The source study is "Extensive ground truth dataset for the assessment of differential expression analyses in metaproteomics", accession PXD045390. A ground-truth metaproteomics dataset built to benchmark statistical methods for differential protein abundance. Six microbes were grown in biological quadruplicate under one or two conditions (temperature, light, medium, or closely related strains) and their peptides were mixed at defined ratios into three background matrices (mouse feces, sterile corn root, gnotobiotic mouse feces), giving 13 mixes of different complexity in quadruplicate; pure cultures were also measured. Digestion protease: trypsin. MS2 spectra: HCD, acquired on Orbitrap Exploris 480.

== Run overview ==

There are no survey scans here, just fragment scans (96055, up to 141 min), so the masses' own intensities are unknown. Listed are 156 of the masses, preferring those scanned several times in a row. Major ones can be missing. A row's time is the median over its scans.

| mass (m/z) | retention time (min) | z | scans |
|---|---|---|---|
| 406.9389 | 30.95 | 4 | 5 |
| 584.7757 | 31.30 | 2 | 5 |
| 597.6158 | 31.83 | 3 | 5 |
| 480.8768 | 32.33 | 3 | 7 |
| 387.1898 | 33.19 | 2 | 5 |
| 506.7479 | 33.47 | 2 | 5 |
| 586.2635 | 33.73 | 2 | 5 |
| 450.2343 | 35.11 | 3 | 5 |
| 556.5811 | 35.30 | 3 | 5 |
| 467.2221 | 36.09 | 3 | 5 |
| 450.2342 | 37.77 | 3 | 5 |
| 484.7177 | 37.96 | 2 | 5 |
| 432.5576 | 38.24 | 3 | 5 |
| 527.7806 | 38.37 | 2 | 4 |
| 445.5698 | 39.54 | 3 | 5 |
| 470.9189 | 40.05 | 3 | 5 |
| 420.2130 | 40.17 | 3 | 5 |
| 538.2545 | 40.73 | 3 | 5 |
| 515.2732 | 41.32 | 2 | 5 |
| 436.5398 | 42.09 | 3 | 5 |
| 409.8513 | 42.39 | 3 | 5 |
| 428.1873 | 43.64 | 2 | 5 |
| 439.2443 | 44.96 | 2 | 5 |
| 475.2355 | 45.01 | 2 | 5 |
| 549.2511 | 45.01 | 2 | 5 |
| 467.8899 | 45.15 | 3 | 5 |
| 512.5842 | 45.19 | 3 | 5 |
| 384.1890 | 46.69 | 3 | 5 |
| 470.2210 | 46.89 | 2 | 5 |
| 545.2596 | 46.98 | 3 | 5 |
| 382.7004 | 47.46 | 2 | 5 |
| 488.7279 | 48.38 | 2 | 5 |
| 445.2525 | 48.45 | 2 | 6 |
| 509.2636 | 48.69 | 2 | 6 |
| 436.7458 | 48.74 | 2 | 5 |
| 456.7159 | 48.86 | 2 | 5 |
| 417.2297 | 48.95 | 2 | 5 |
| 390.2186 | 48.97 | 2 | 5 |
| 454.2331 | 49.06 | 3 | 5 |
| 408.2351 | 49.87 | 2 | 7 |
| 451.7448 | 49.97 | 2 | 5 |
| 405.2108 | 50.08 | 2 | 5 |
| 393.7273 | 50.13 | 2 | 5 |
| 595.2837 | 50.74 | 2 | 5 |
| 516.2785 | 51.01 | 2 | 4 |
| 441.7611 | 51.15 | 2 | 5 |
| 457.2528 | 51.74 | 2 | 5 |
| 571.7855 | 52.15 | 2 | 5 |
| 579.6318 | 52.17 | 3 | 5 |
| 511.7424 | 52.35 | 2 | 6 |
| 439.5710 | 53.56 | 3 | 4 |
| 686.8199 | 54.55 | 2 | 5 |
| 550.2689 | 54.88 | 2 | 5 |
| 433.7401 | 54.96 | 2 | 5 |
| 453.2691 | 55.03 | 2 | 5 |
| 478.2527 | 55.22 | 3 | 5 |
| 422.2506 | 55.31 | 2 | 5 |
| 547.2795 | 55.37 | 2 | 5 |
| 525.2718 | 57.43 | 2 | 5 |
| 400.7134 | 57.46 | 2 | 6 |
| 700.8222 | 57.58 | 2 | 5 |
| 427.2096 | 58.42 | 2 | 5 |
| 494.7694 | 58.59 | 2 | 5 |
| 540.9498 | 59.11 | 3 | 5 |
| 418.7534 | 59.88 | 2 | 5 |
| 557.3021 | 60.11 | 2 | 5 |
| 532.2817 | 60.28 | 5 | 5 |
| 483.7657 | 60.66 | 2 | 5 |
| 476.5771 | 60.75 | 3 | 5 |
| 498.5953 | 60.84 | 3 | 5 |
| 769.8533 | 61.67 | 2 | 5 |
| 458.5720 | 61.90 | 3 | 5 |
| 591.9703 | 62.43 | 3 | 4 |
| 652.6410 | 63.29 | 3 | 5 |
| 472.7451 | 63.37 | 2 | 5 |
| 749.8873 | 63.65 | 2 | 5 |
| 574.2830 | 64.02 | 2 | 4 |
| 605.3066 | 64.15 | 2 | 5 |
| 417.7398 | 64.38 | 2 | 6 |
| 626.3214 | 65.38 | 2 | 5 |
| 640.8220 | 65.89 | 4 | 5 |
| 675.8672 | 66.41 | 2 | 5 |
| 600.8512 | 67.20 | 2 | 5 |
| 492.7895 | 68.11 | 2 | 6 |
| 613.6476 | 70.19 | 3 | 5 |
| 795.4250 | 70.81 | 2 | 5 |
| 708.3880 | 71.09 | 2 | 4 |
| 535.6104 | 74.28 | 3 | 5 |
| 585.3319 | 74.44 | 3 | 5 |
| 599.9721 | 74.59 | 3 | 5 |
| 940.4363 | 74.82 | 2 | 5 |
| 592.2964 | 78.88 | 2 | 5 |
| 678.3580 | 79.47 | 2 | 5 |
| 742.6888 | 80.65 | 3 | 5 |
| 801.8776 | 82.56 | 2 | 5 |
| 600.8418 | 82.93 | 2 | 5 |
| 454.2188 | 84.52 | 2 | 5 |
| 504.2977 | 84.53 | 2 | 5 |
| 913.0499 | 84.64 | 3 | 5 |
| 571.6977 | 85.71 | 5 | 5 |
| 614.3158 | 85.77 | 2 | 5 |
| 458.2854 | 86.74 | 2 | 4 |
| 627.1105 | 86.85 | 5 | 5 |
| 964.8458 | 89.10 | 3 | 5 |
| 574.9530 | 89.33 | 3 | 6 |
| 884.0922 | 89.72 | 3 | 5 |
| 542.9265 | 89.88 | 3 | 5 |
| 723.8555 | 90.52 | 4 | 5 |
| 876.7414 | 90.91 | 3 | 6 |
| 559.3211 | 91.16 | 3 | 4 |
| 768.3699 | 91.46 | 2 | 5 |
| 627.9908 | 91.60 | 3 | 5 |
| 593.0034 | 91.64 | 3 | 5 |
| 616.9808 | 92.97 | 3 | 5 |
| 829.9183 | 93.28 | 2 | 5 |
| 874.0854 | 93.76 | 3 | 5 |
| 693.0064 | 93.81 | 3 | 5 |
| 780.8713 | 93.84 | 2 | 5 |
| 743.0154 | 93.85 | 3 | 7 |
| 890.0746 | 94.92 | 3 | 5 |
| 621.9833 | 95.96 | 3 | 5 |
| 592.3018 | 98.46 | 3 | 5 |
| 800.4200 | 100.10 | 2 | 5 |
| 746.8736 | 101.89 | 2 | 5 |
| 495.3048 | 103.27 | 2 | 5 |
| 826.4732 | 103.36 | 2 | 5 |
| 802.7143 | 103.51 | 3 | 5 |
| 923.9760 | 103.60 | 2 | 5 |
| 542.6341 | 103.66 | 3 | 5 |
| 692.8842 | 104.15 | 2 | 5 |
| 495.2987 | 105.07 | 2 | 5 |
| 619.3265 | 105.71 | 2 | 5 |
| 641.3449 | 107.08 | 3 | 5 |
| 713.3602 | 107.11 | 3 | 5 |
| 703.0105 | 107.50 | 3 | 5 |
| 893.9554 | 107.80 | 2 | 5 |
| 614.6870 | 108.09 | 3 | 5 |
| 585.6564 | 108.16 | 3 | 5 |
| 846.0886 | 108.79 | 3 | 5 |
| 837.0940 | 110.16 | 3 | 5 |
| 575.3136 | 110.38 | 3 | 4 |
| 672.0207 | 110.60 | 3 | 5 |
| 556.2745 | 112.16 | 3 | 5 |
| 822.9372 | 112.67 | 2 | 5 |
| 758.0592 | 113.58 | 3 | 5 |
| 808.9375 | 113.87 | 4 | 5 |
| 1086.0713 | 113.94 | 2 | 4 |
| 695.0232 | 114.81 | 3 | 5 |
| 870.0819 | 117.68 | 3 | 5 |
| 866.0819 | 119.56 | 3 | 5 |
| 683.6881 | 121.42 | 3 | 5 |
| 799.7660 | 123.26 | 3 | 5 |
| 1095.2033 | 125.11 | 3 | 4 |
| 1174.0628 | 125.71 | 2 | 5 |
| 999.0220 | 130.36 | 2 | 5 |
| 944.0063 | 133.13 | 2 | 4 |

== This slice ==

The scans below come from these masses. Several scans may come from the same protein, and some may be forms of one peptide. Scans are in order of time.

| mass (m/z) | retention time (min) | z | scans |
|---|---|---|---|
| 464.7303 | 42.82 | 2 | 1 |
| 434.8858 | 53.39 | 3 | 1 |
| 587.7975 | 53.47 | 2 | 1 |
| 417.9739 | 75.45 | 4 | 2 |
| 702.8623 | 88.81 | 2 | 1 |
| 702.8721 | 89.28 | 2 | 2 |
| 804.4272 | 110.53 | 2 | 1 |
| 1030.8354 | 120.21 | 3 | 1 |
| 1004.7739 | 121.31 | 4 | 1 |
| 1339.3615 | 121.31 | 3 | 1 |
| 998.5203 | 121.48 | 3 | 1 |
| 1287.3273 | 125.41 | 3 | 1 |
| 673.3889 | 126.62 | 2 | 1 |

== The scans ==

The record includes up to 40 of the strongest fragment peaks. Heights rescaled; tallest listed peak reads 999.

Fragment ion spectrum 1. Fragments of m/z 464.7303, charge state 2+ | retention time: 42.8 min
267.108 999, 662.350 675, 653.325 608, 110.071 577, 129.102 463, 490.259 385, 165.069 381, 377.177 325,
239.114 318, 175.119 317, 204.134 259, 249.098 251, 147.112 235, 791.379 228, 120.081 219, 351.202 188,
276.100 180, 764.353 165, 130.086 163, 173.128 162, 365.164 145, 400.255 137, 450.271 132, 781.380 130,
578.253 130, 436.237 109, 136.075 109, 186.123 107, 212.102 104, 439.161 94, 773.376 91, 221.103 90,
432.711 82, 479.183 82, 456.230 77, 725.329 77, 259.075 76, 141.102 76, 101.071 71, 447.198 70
Best hit: HEPDVFGK
Probability: 0.99
From: Xylulose kinase (xylB, Q1MBL7, Rhizobium johnstonii)
Fragment assignments:
110.071,imm(H)
120.081,imm(F)
129.102,y1-H2O
130.086,y1-NH3
147.112,y1
186.123,y2-H2O
204.134,y2
239.114,a2
249.098,b2-H2O
267.108,b2
351.202,y3
450.271,y4
479.183,b4
578.253,b5
662.350,y6
725.329,b6
773.376,y7-H2O
Probable second peptide in the scan: M(ox)QYLSDR (2+, m/z 464.71): y1 175.119, b2 276.100, y3 377.177, b3 439.161, y4 490.259, y5 653.325, y6 781.380

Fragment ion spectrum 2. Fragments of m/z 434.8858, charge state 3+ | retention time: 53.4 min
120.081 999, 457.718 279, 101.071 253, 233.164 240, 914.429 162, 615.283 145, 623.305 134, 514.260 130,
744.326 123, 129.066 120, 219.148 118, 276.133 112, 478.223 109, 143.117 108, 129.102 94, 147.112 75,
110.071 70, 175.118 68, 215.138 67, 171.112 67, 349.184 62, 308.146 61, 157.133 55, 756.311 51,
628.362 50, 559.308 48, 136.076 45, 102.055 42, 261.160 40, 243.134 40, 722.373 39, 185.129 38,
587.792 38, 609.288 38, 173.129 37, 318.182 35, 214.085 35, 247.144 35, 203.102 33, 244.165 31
Best hit: GAFIGLEHESSR
Probability: 0.99
From: Xylulose kinase (xylB, Q1MBL7, Rhizobium johnstonii)
Fragment assignments:
101.071,a2
102.055,imm(E)
110.071,imm(H)
120.081,imm(F)
129.066,b2
143.117,IG-CO internal
171.112,IG internal
175.118,y1
215.138,LE-CO internal
233.164,FI-CO internal
243.134,LE internal
261.160,FI internal
276.133,b3
308.146,y5++
318.182,FIG internal
349.184,y3
457.718,y8++
478.223,y4
514.260,y9++
587.792,y10++
615.283,y5
623.305,y11++
744.326,y6
914.429,y8

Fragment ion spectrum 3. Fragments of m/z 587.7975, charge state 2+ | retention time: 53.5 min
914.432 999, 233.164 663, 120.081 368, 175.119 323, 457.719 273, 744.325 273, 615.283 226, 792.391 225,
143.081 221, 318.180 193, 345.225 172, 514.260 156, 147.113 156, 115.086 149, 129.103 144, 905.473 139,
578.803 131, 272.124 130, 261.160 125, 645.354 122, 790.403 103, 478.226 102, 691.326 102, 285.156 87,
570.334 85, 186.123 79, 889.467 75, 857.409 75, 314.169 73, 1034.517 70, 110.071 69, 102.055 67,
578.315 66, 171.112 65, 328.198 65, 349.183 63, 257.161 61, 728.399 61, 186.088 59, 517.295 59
Against scan 2, this peptide measures about 128.06 Da lighter. The peaks in common include that scan's y1, y3, y4, y5, y6, y8, y8++ and y9++.
Best hit: FIGLEHESSR
Probability: 0.99
From: Xylulose kinase (xylB, Q1MBL7, Rhizobium johnstonii)
Fragment assignments:
102.055,imm(E)
110.071,imm(H)
120.081,imm(F)
171.112,IG internal
175.119,y1
233.164,a2
261.160,b2
318.180,b3
349.183,y3
457.719,y8++
478.226,y4
514.260,y9++
615.283,y5
744.325,y6
857.409,y7
914.432,y8

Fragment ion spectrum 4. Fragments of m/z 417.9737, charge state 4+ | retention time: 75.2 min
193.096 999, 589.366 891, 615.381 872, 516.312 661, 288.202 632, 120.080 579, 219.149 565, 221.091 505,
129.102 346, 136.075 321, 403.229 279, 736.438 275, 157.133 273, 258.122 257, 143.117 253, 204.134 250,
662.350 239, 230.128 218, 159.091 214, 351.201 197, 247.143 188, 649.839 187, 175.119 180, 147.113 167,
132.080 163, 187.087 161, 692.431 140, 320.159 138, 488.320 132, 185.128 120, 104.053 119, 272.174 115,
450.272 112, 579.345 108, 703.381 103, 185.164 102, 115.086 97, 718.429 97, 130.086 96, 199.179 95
Relative to scan 1, the neutral mass is about 740.42 Da heavier. Shared peaks include scan 1's y1, y2, y3, y4 and y6.
Best hit: LAWIEKHEPDVFGK
Probability: 0.99
From: Xylulose kinase (xylB, Q1MBL7, Rhizobium johnstonii)
Fragment assignments:
120.080,imm(F)
129.102,y1-H2O
130.086,y1-NH3
147.113,y1
157.133,a2
159.091,imm(W)
185.128,b2
204.134,y2
351.201,y3
450.272,y4
649.839,y11++
662.350,y6

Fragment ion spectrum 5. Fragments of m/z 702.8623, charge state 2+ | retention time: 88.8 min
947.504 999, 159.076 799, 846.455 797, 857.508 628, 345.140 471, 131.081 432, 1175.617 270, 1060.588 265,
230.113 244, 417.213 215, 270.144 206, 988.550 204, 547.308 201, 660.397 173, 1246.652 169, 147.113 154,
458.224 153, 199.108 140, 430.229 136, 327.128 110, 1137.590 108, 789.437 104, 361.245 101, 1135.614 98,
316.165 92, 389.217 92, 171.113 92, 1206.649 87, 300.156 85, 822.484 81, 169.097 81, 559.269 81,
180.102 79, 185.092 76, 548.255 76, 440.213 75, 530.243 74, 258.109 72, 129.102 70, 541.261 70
Best hit: SAADLTGELGETLK
Probability: 0.65
Next best: SAADLTGEIGETLK (confidence 0.30)
From: Xylulose kinase (xylB, Q1MBL7, Rhizobium johnstonii)
Fragment assignments, taking the likeliest candidate:
129.102,y1-H2O
131.081,a2
147.113,y1
159.076,b2
171.113,LG internal
230.113,b3
258.109,AAD internal
300.156,ADL internal
327.128,b4-H2O
345.140,b4
361.245,y3
430.229,a5
440.213,b5-H2O
458.224,b5
541.261,b6-H2O
547.308,y5
559.269,b6
660.397,y6
789.437,y7
846.455,y8
947.504,y9
1060.588,y10
1175.617,y11
1246.652,y12
Probable second peptide in the scan: TPAFMPVGTVGTVK (2+, m/z 702.88): b2 199.108, b3 270.144, b4 417.213, b5 548.255, y9 857.508, y10 988.550, y11 1135.614, y12 1206.649

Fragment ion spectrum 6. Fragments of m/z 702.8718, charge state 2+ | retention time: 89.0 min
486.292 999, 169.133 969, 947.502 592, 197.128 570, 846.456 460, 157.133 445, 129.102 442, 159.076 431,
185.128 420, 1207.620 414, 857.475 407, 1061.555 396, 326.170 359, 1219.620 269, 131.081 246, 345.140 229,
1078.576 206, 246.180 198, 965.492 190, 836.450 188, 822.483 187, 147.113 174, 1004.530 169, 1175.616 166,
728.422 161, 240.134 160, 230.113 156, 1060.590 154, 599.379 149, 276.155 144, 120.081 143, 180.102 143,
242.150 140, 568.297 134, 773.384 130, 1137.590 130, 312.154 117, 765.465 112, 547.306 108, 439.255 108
Best hit: SAADLTGELGETLK
Probability: 0.60
Next best: SAADLTGEIGETLK (confidence 0.30)
From: Xylulose kinase (xylB, Q1MBL7, Rhizobium johnstonii)
Fragment assignments, taking the likeliest candidate:
129.102,y1-H2O
131.081,a2
147.113,y1
159.076,b2
230.113,b3
345.140,b4
547.306,y5
846.456,y8
947.502,y9
1060.590,y10
1175.616,y11
Probable second peptide in the scan: LAGTGFEEIPIEK (2+, m/z 702.37): b2 185.128, b3 242.150, y2 276.155, y4 486.292, y5 599.379, y6 728.422, y8 1004.530, y9 1061.555, y11 1219.620

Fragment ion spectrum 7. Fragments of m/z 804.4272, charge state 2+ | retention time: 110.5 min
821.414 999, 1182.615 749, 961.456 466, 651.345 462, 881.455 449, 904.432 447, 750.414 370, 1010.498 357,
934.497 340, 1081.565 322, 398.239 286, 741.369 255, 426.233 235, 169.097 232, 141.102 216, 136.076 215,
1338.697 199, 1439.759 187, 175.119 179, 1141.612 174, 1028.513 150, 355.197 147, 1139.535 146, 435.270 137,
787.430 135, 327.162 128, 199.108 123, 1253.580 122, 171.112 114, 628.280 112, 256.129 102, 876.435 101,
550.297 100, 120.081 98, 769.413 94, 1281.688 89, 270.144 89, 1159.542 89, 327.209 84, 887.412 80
Best hit: APTGVTFLPYLSGER
Probability: 0.99
From: Xylulose kinase (xylB, Q1MBL7, Rhizobium johnstonii)
Fragment assignments:
120.081,imm(F)
136.076,imm(Y)
141.102,a2
169.097,b2
171.112,PT-CO internal
175.119,y1
199.108,PT internal
256.129,PTG internal
270.144,b3
327.162,b4
355.197,PTGV internal
398.239,a5
426.233,b5
787.430,b8
821.414,y7
934.497,y8
1081.565,y9
1182.615,y10
1281.688,y11
1338.697,y12
1439.759,y13
Probable second peptide in the scan: QDRPMLYGPTNEEMVTDIFR (3+, m/z 804.71): y3 435.270, y4 550.297, y5 651.345, b6 741.369, y6 750.414, y7 881.455, b7 904.432, b8 961.456, y8 1010.498, y9 1139.535, y10 1253.580

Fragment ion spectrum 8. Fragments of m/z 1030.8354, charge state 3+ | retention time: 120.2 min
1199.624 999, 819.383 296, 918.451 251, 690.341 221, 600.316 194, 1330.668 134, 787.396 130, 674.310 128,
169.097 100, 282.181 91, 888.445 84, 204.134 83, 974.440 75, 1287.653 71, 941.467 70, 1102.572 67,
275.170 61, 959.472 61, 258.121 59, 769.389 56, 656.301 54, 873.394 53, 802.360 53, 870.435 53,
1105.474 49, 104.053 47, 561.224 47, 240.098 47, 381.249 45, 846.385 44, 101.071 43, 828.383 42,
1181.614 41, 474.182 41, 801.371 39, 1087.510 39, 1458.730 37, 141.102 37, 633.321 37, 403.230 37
Best hit: AWSSELLTATNLSEEQMPALVEGTEQAGK
Probability: 0.99
From: Xylulose kinase (xylB, Q1MBL7, Rhizobium johnstonii)
Fragment assignments:
101.071,imm(Q)
104.053,imm(M)
141.102,PA-CO internal
169.097,PA internal
204.134,y2
258.121,b2
275.170,y3
282.181,PAL internal
381.249,PALV internal
403.230,y4
474.182,SEEQ internal
561.224,b5
600.316,y12++
633.321,y6
656.301,b6-H2O
674.310,b6
690.341,y7
769.389,b7-H2O
787.396,b7
801.371,y8-H2O
802.360,y8-NH3
819.383,y8
870.435,b8-H2O
888.445,b8
918.451,y9
941.467,b9-H2O
959.472,b9
1102.572,y11
1181.614,y12-H2O
1199.624,y12
1287.653,b12
1330.668,y13
1458.730,y14

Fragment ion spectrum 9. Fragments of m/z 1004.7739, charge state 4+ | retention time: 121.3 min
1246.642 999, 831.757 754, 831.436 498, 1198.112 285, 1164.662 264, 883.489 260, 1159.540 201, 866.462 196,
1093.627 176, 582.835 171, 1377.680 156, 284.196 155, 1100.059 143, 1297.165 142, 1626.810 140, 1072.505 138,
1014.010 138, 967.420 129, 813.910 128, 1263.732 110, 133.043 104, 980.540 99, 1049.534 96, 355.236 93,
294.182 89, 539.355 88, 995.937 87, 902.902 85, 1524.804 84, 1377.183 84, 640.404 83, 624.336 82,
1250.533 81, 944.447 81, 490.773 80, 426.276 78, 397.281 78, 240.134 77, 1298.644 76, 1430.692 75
Best hit: LGLIAATGADPIAVC(cam)TPPVTAGTIEPVSALSGAYEDAYKR
Probability: 0.99
From: Xylulose kinase (xylB, Q1MBL7, Rhizobium johnstonii)
Fragment assignments:
133.043,imm(C(cam))
284.196,b3
294.182,PPV internal
355.236,GLIA internal
397.281,b4
539.355,b6
640.404,b7
813.910,y15++
831.436,y24+++
883.489,b10
944.447,y7
980.540,b11
1014.010,y19++
1049.534,y20++
1072.505,y9
1093.627,b12
1100.059,y21++
1159.540,y10
1164.662,b13
1198.112,y23++
1246.642,y24++
1263.732,b14
1297.165,y25++
1377.183,y26++
1377.680,y26++ iso1
1430.692,y13
1524.804,b16
1626.810,y15

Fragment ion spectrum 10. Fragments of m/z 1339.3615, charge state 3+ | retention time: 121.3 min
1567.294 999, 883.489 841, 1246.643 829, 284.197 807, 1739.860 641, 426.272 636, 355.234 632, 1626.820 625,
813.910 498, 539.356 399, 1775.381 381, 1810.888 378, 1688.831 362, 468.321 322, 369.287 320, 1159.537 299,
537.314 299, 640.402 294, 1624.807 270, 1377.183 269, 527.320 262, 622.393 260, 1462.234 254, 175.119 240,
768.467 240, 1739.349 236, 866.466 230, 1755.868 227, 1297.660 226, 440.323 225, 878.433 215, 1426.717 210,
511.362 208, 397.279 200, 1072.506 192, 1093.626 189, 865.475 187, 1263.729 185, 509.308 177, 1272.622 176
Same neutral mass as scan 9, in a different charge state and at about the same time. The peaks in common include that scan's b12, b14, y9, y10, y15, y15++, y24++ and y26++.
Best hit: LGLIAATGADPIAVC(cam)TPPVTAGTIEPVSALSGAYEDAYKR
Probability: 0.90
From: Xylulose kinase (xylB, Q1MBL7, Rhizobium johnstonii)
Fragment assignments:
175.119,y1
284.197,b3
355.234,GLIA internal
369.287,a4
397.279,b4
440.323,a5
468.321,b5
511.362,a6
537.314,y4
539.356,b6
622.393,b7-H2O
640.402,b7
768.467,b9
813.910,y15++
865.475,b10-H2O
878.433,y16++
883.489,b10
1072.506,y9
1093.626,b12
1159.537,y10
1246.643,y24++
1263.729,b14
1272.622,y11
1377.183,y26++
1426.717,y27++
1462.234,y28++
1567.294,y30++
1624.807,y31++
1626.820,y15
1688.831,y33++
1739.349,y34++
1739.860,y34++ iso1
1755.868,y16

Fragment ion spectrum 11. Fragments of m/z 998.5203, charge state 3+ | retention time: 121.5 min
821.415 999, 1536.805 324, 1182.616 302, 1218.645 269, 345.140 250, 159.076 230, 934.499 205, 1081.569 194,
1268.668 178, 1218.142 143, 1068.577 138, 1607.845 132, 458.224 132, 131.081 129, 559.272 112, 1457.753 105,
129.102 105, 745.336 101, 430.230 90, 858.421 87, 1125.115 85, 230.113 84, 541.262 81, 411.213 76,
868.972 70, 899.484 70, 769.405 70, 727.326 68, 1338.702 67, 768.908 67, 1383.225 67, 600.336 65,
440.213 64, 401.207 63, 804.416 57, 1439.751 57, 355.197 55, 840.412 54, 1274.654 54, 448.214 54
Relative to scan 7, the neutral mass is about 1385.70 Da heavier. The peaks in common include scan 7's y7, y8, y9, y10, y12 and y13.
Best hit: SAADLTGELGETLKAPTGVTFLPYLSGER
Probability: 0.65
Next best: SAADLTGEIGETLKAPTGVTFLPYLSGER (confidence 0.30)
From: Xylulose kinase (xylB, Q1MBL7, Rhizobium johnstonii)
Fragment assignments, taking the likeliest candidate:
131.081,a2
159.076,b2
230.113,b3
345.140,b4
355.197,PTGV internal
411.213,y7++
430.230,a5
440.213,b5-H2O
448.214,y4
458.224,b5
541.262,b6-H2O
559.272,b6
727.326,b8-H2O
745.336,b8
768.908,y14++
769.405,y14++ iso1
821.415,y7
840.412,b9-H2O
858.421,b9
934.499,y8
1068.577,y20++
1081.569,y9
1125.115,y21++
1182.616,y10
1218.142,y23++
1218.645,y23++ iso1
1268.668,y24++
1338.702,y12
1439.751,y13
1457.753,b15
1536.805,y14
1607.845,y15

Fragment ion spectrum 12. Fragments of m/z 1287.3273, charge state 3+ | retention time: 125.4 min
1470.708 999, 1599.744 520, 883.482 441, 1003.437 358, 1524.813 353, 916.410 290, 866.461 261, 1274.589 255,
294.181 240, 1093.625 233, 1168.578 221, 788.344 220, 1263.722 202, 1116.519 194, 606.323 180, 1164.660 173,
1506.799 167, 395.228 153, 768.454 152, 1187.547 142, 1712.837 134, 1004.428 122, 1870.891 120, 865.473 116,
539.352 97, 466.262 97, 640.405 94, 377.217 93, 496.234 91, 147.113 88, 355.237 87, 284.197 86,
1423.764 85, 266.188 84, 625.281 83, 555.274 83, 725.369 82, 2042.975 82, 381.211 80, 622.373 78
Relative to scan 10, this peptide measures about 156.10 Da lighter. Recurring here: that scan's b3, b6, b7, b9, b10, b12 and b14. Shifted by that mass: scan 10's y4 to 381.211 (y3 here), y9 to 916.410 (y8 here), y10 to 1003.437 (y9 here), y11 to 1116.519 (y10 here), y15 to 1470.708 (y14 here).
Best hit: LGLIAATGADPIAVC(cam)TPPVTAGTIEPVSALSGAYEDAYK
Probability: 0.99
From: Xylulose kinase (xylB, Q1MBL7, Rhizobium johnstonii)
Fragment assignments:
147.113,y1
266.188,b3-H2O
284.197,b3
294.181,PPV internal
381.211,y3
395.228,TPPV internal
466.262,PPVTA internal
496.234,y4
539.352,b6
625.281,y5
640.405,b7
768.454,b9
788.344,y6
865.473,b10-H2O
883.482,b10
916.410,y8
1003.437,y9
1093.625,b12
1116.519,y10
1164.660,b13
1168.578,y23++
1187.547,y11
1263.722,b14
1274.589,y12
1423.764,b15
1470.708,y14
1506.799,b16-H2O
1524.813,b16
1599.744,y15
1712.837,y16
1870.891,y18
2042.975,y20

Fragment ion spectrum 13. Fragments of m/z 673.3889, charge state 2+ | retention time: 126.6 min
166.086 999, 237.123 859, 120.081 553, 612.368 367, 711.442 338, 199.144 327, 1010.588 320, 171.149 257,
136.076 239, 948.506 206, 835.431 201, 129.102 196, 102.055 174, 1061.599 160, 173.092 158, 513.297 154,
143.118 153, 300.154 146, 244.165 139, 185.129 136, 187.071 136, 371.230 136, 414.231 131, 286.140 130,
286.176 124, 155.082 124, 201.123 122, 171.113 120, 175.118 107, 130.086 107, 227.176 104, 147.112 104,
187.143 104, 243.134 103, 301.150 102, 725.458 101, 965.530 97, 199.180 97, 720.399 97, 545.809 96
Best hit: VVLTQAVLEGVAF
Probability: 0.99
From: Xylulose kinase (xylB, Q1MBL7, Rhizobium johnstonii)
Fragment assignments:
102.055,imm(E)
120.081,imm(F)
143.118,AV-CO internal
166.086,y1
171.113,AV internal
171.149,a2
187.071,EG internal
199.144,b2
237.123,y2
243.134,LE internal
286.140,EGV internal
300.154,LEG internal
301.150,TQA internal
414.231,LTQA internal
612.368,b6
711.442,b7
1010.588,b10

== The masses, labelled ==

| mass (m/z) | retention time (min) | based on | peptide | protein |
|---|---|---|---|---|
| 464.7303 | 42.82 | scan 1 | HEPDVFGK | xylB |
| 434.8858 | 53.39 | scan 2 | GAFIGLEHESSR | xylB |
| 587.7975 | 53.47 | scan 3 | FIGLEHESSR | xylB |
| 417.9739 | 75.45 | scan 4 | LAWIEKHEPDVFGK | xylB |
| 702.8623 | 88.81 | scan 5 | SAADLTGELGETLK (I or L uncertain) | xylB |
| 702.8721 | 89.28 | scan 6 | SAADLTGELGETLK (I or L uncertain) | xylB |
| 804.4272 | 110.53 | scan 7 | APTGVTFLPYLSGER | xylB |
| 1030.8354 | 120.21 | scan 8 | AWSSELLTATNLSEEQMPALVEGTEQAGK | xylB |
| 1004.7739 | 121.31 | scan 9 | LGLIAATGADPIAVC(cam)TPPVTAGTIEPVSALSGAYEDAYKR | xylB |
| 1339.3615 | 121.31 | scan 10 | LGLIAATGADPIAVC(cam)TPPVTAGTIEPVSALSGAYEDAYKR | xylB |
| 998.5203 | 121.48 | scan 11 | SAADLTGELGETLKAPTGVTFLPYLSGER (I or L uncertain) | xylB |
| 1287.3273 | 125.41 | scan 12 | LGLIAATGADPIAVC(cam)TPPVTAGTIEPVSALSGAYEDAYK | xylB |
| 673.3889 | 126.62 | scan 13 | VVLTQAVLEGVAF | xylB |

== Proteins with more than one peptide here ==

- Scans 1, 2, 3, 4, 5, 6, 7, 8, 9, 10, 11, 12 and 13: 11 peptides of Xylulose kinase (xylB, Q1MBL7, Rhizobium johnstonii). These scans cover residues 133-146, 184-212, 310-338, 348-372 and 432-471 of its 483 residues.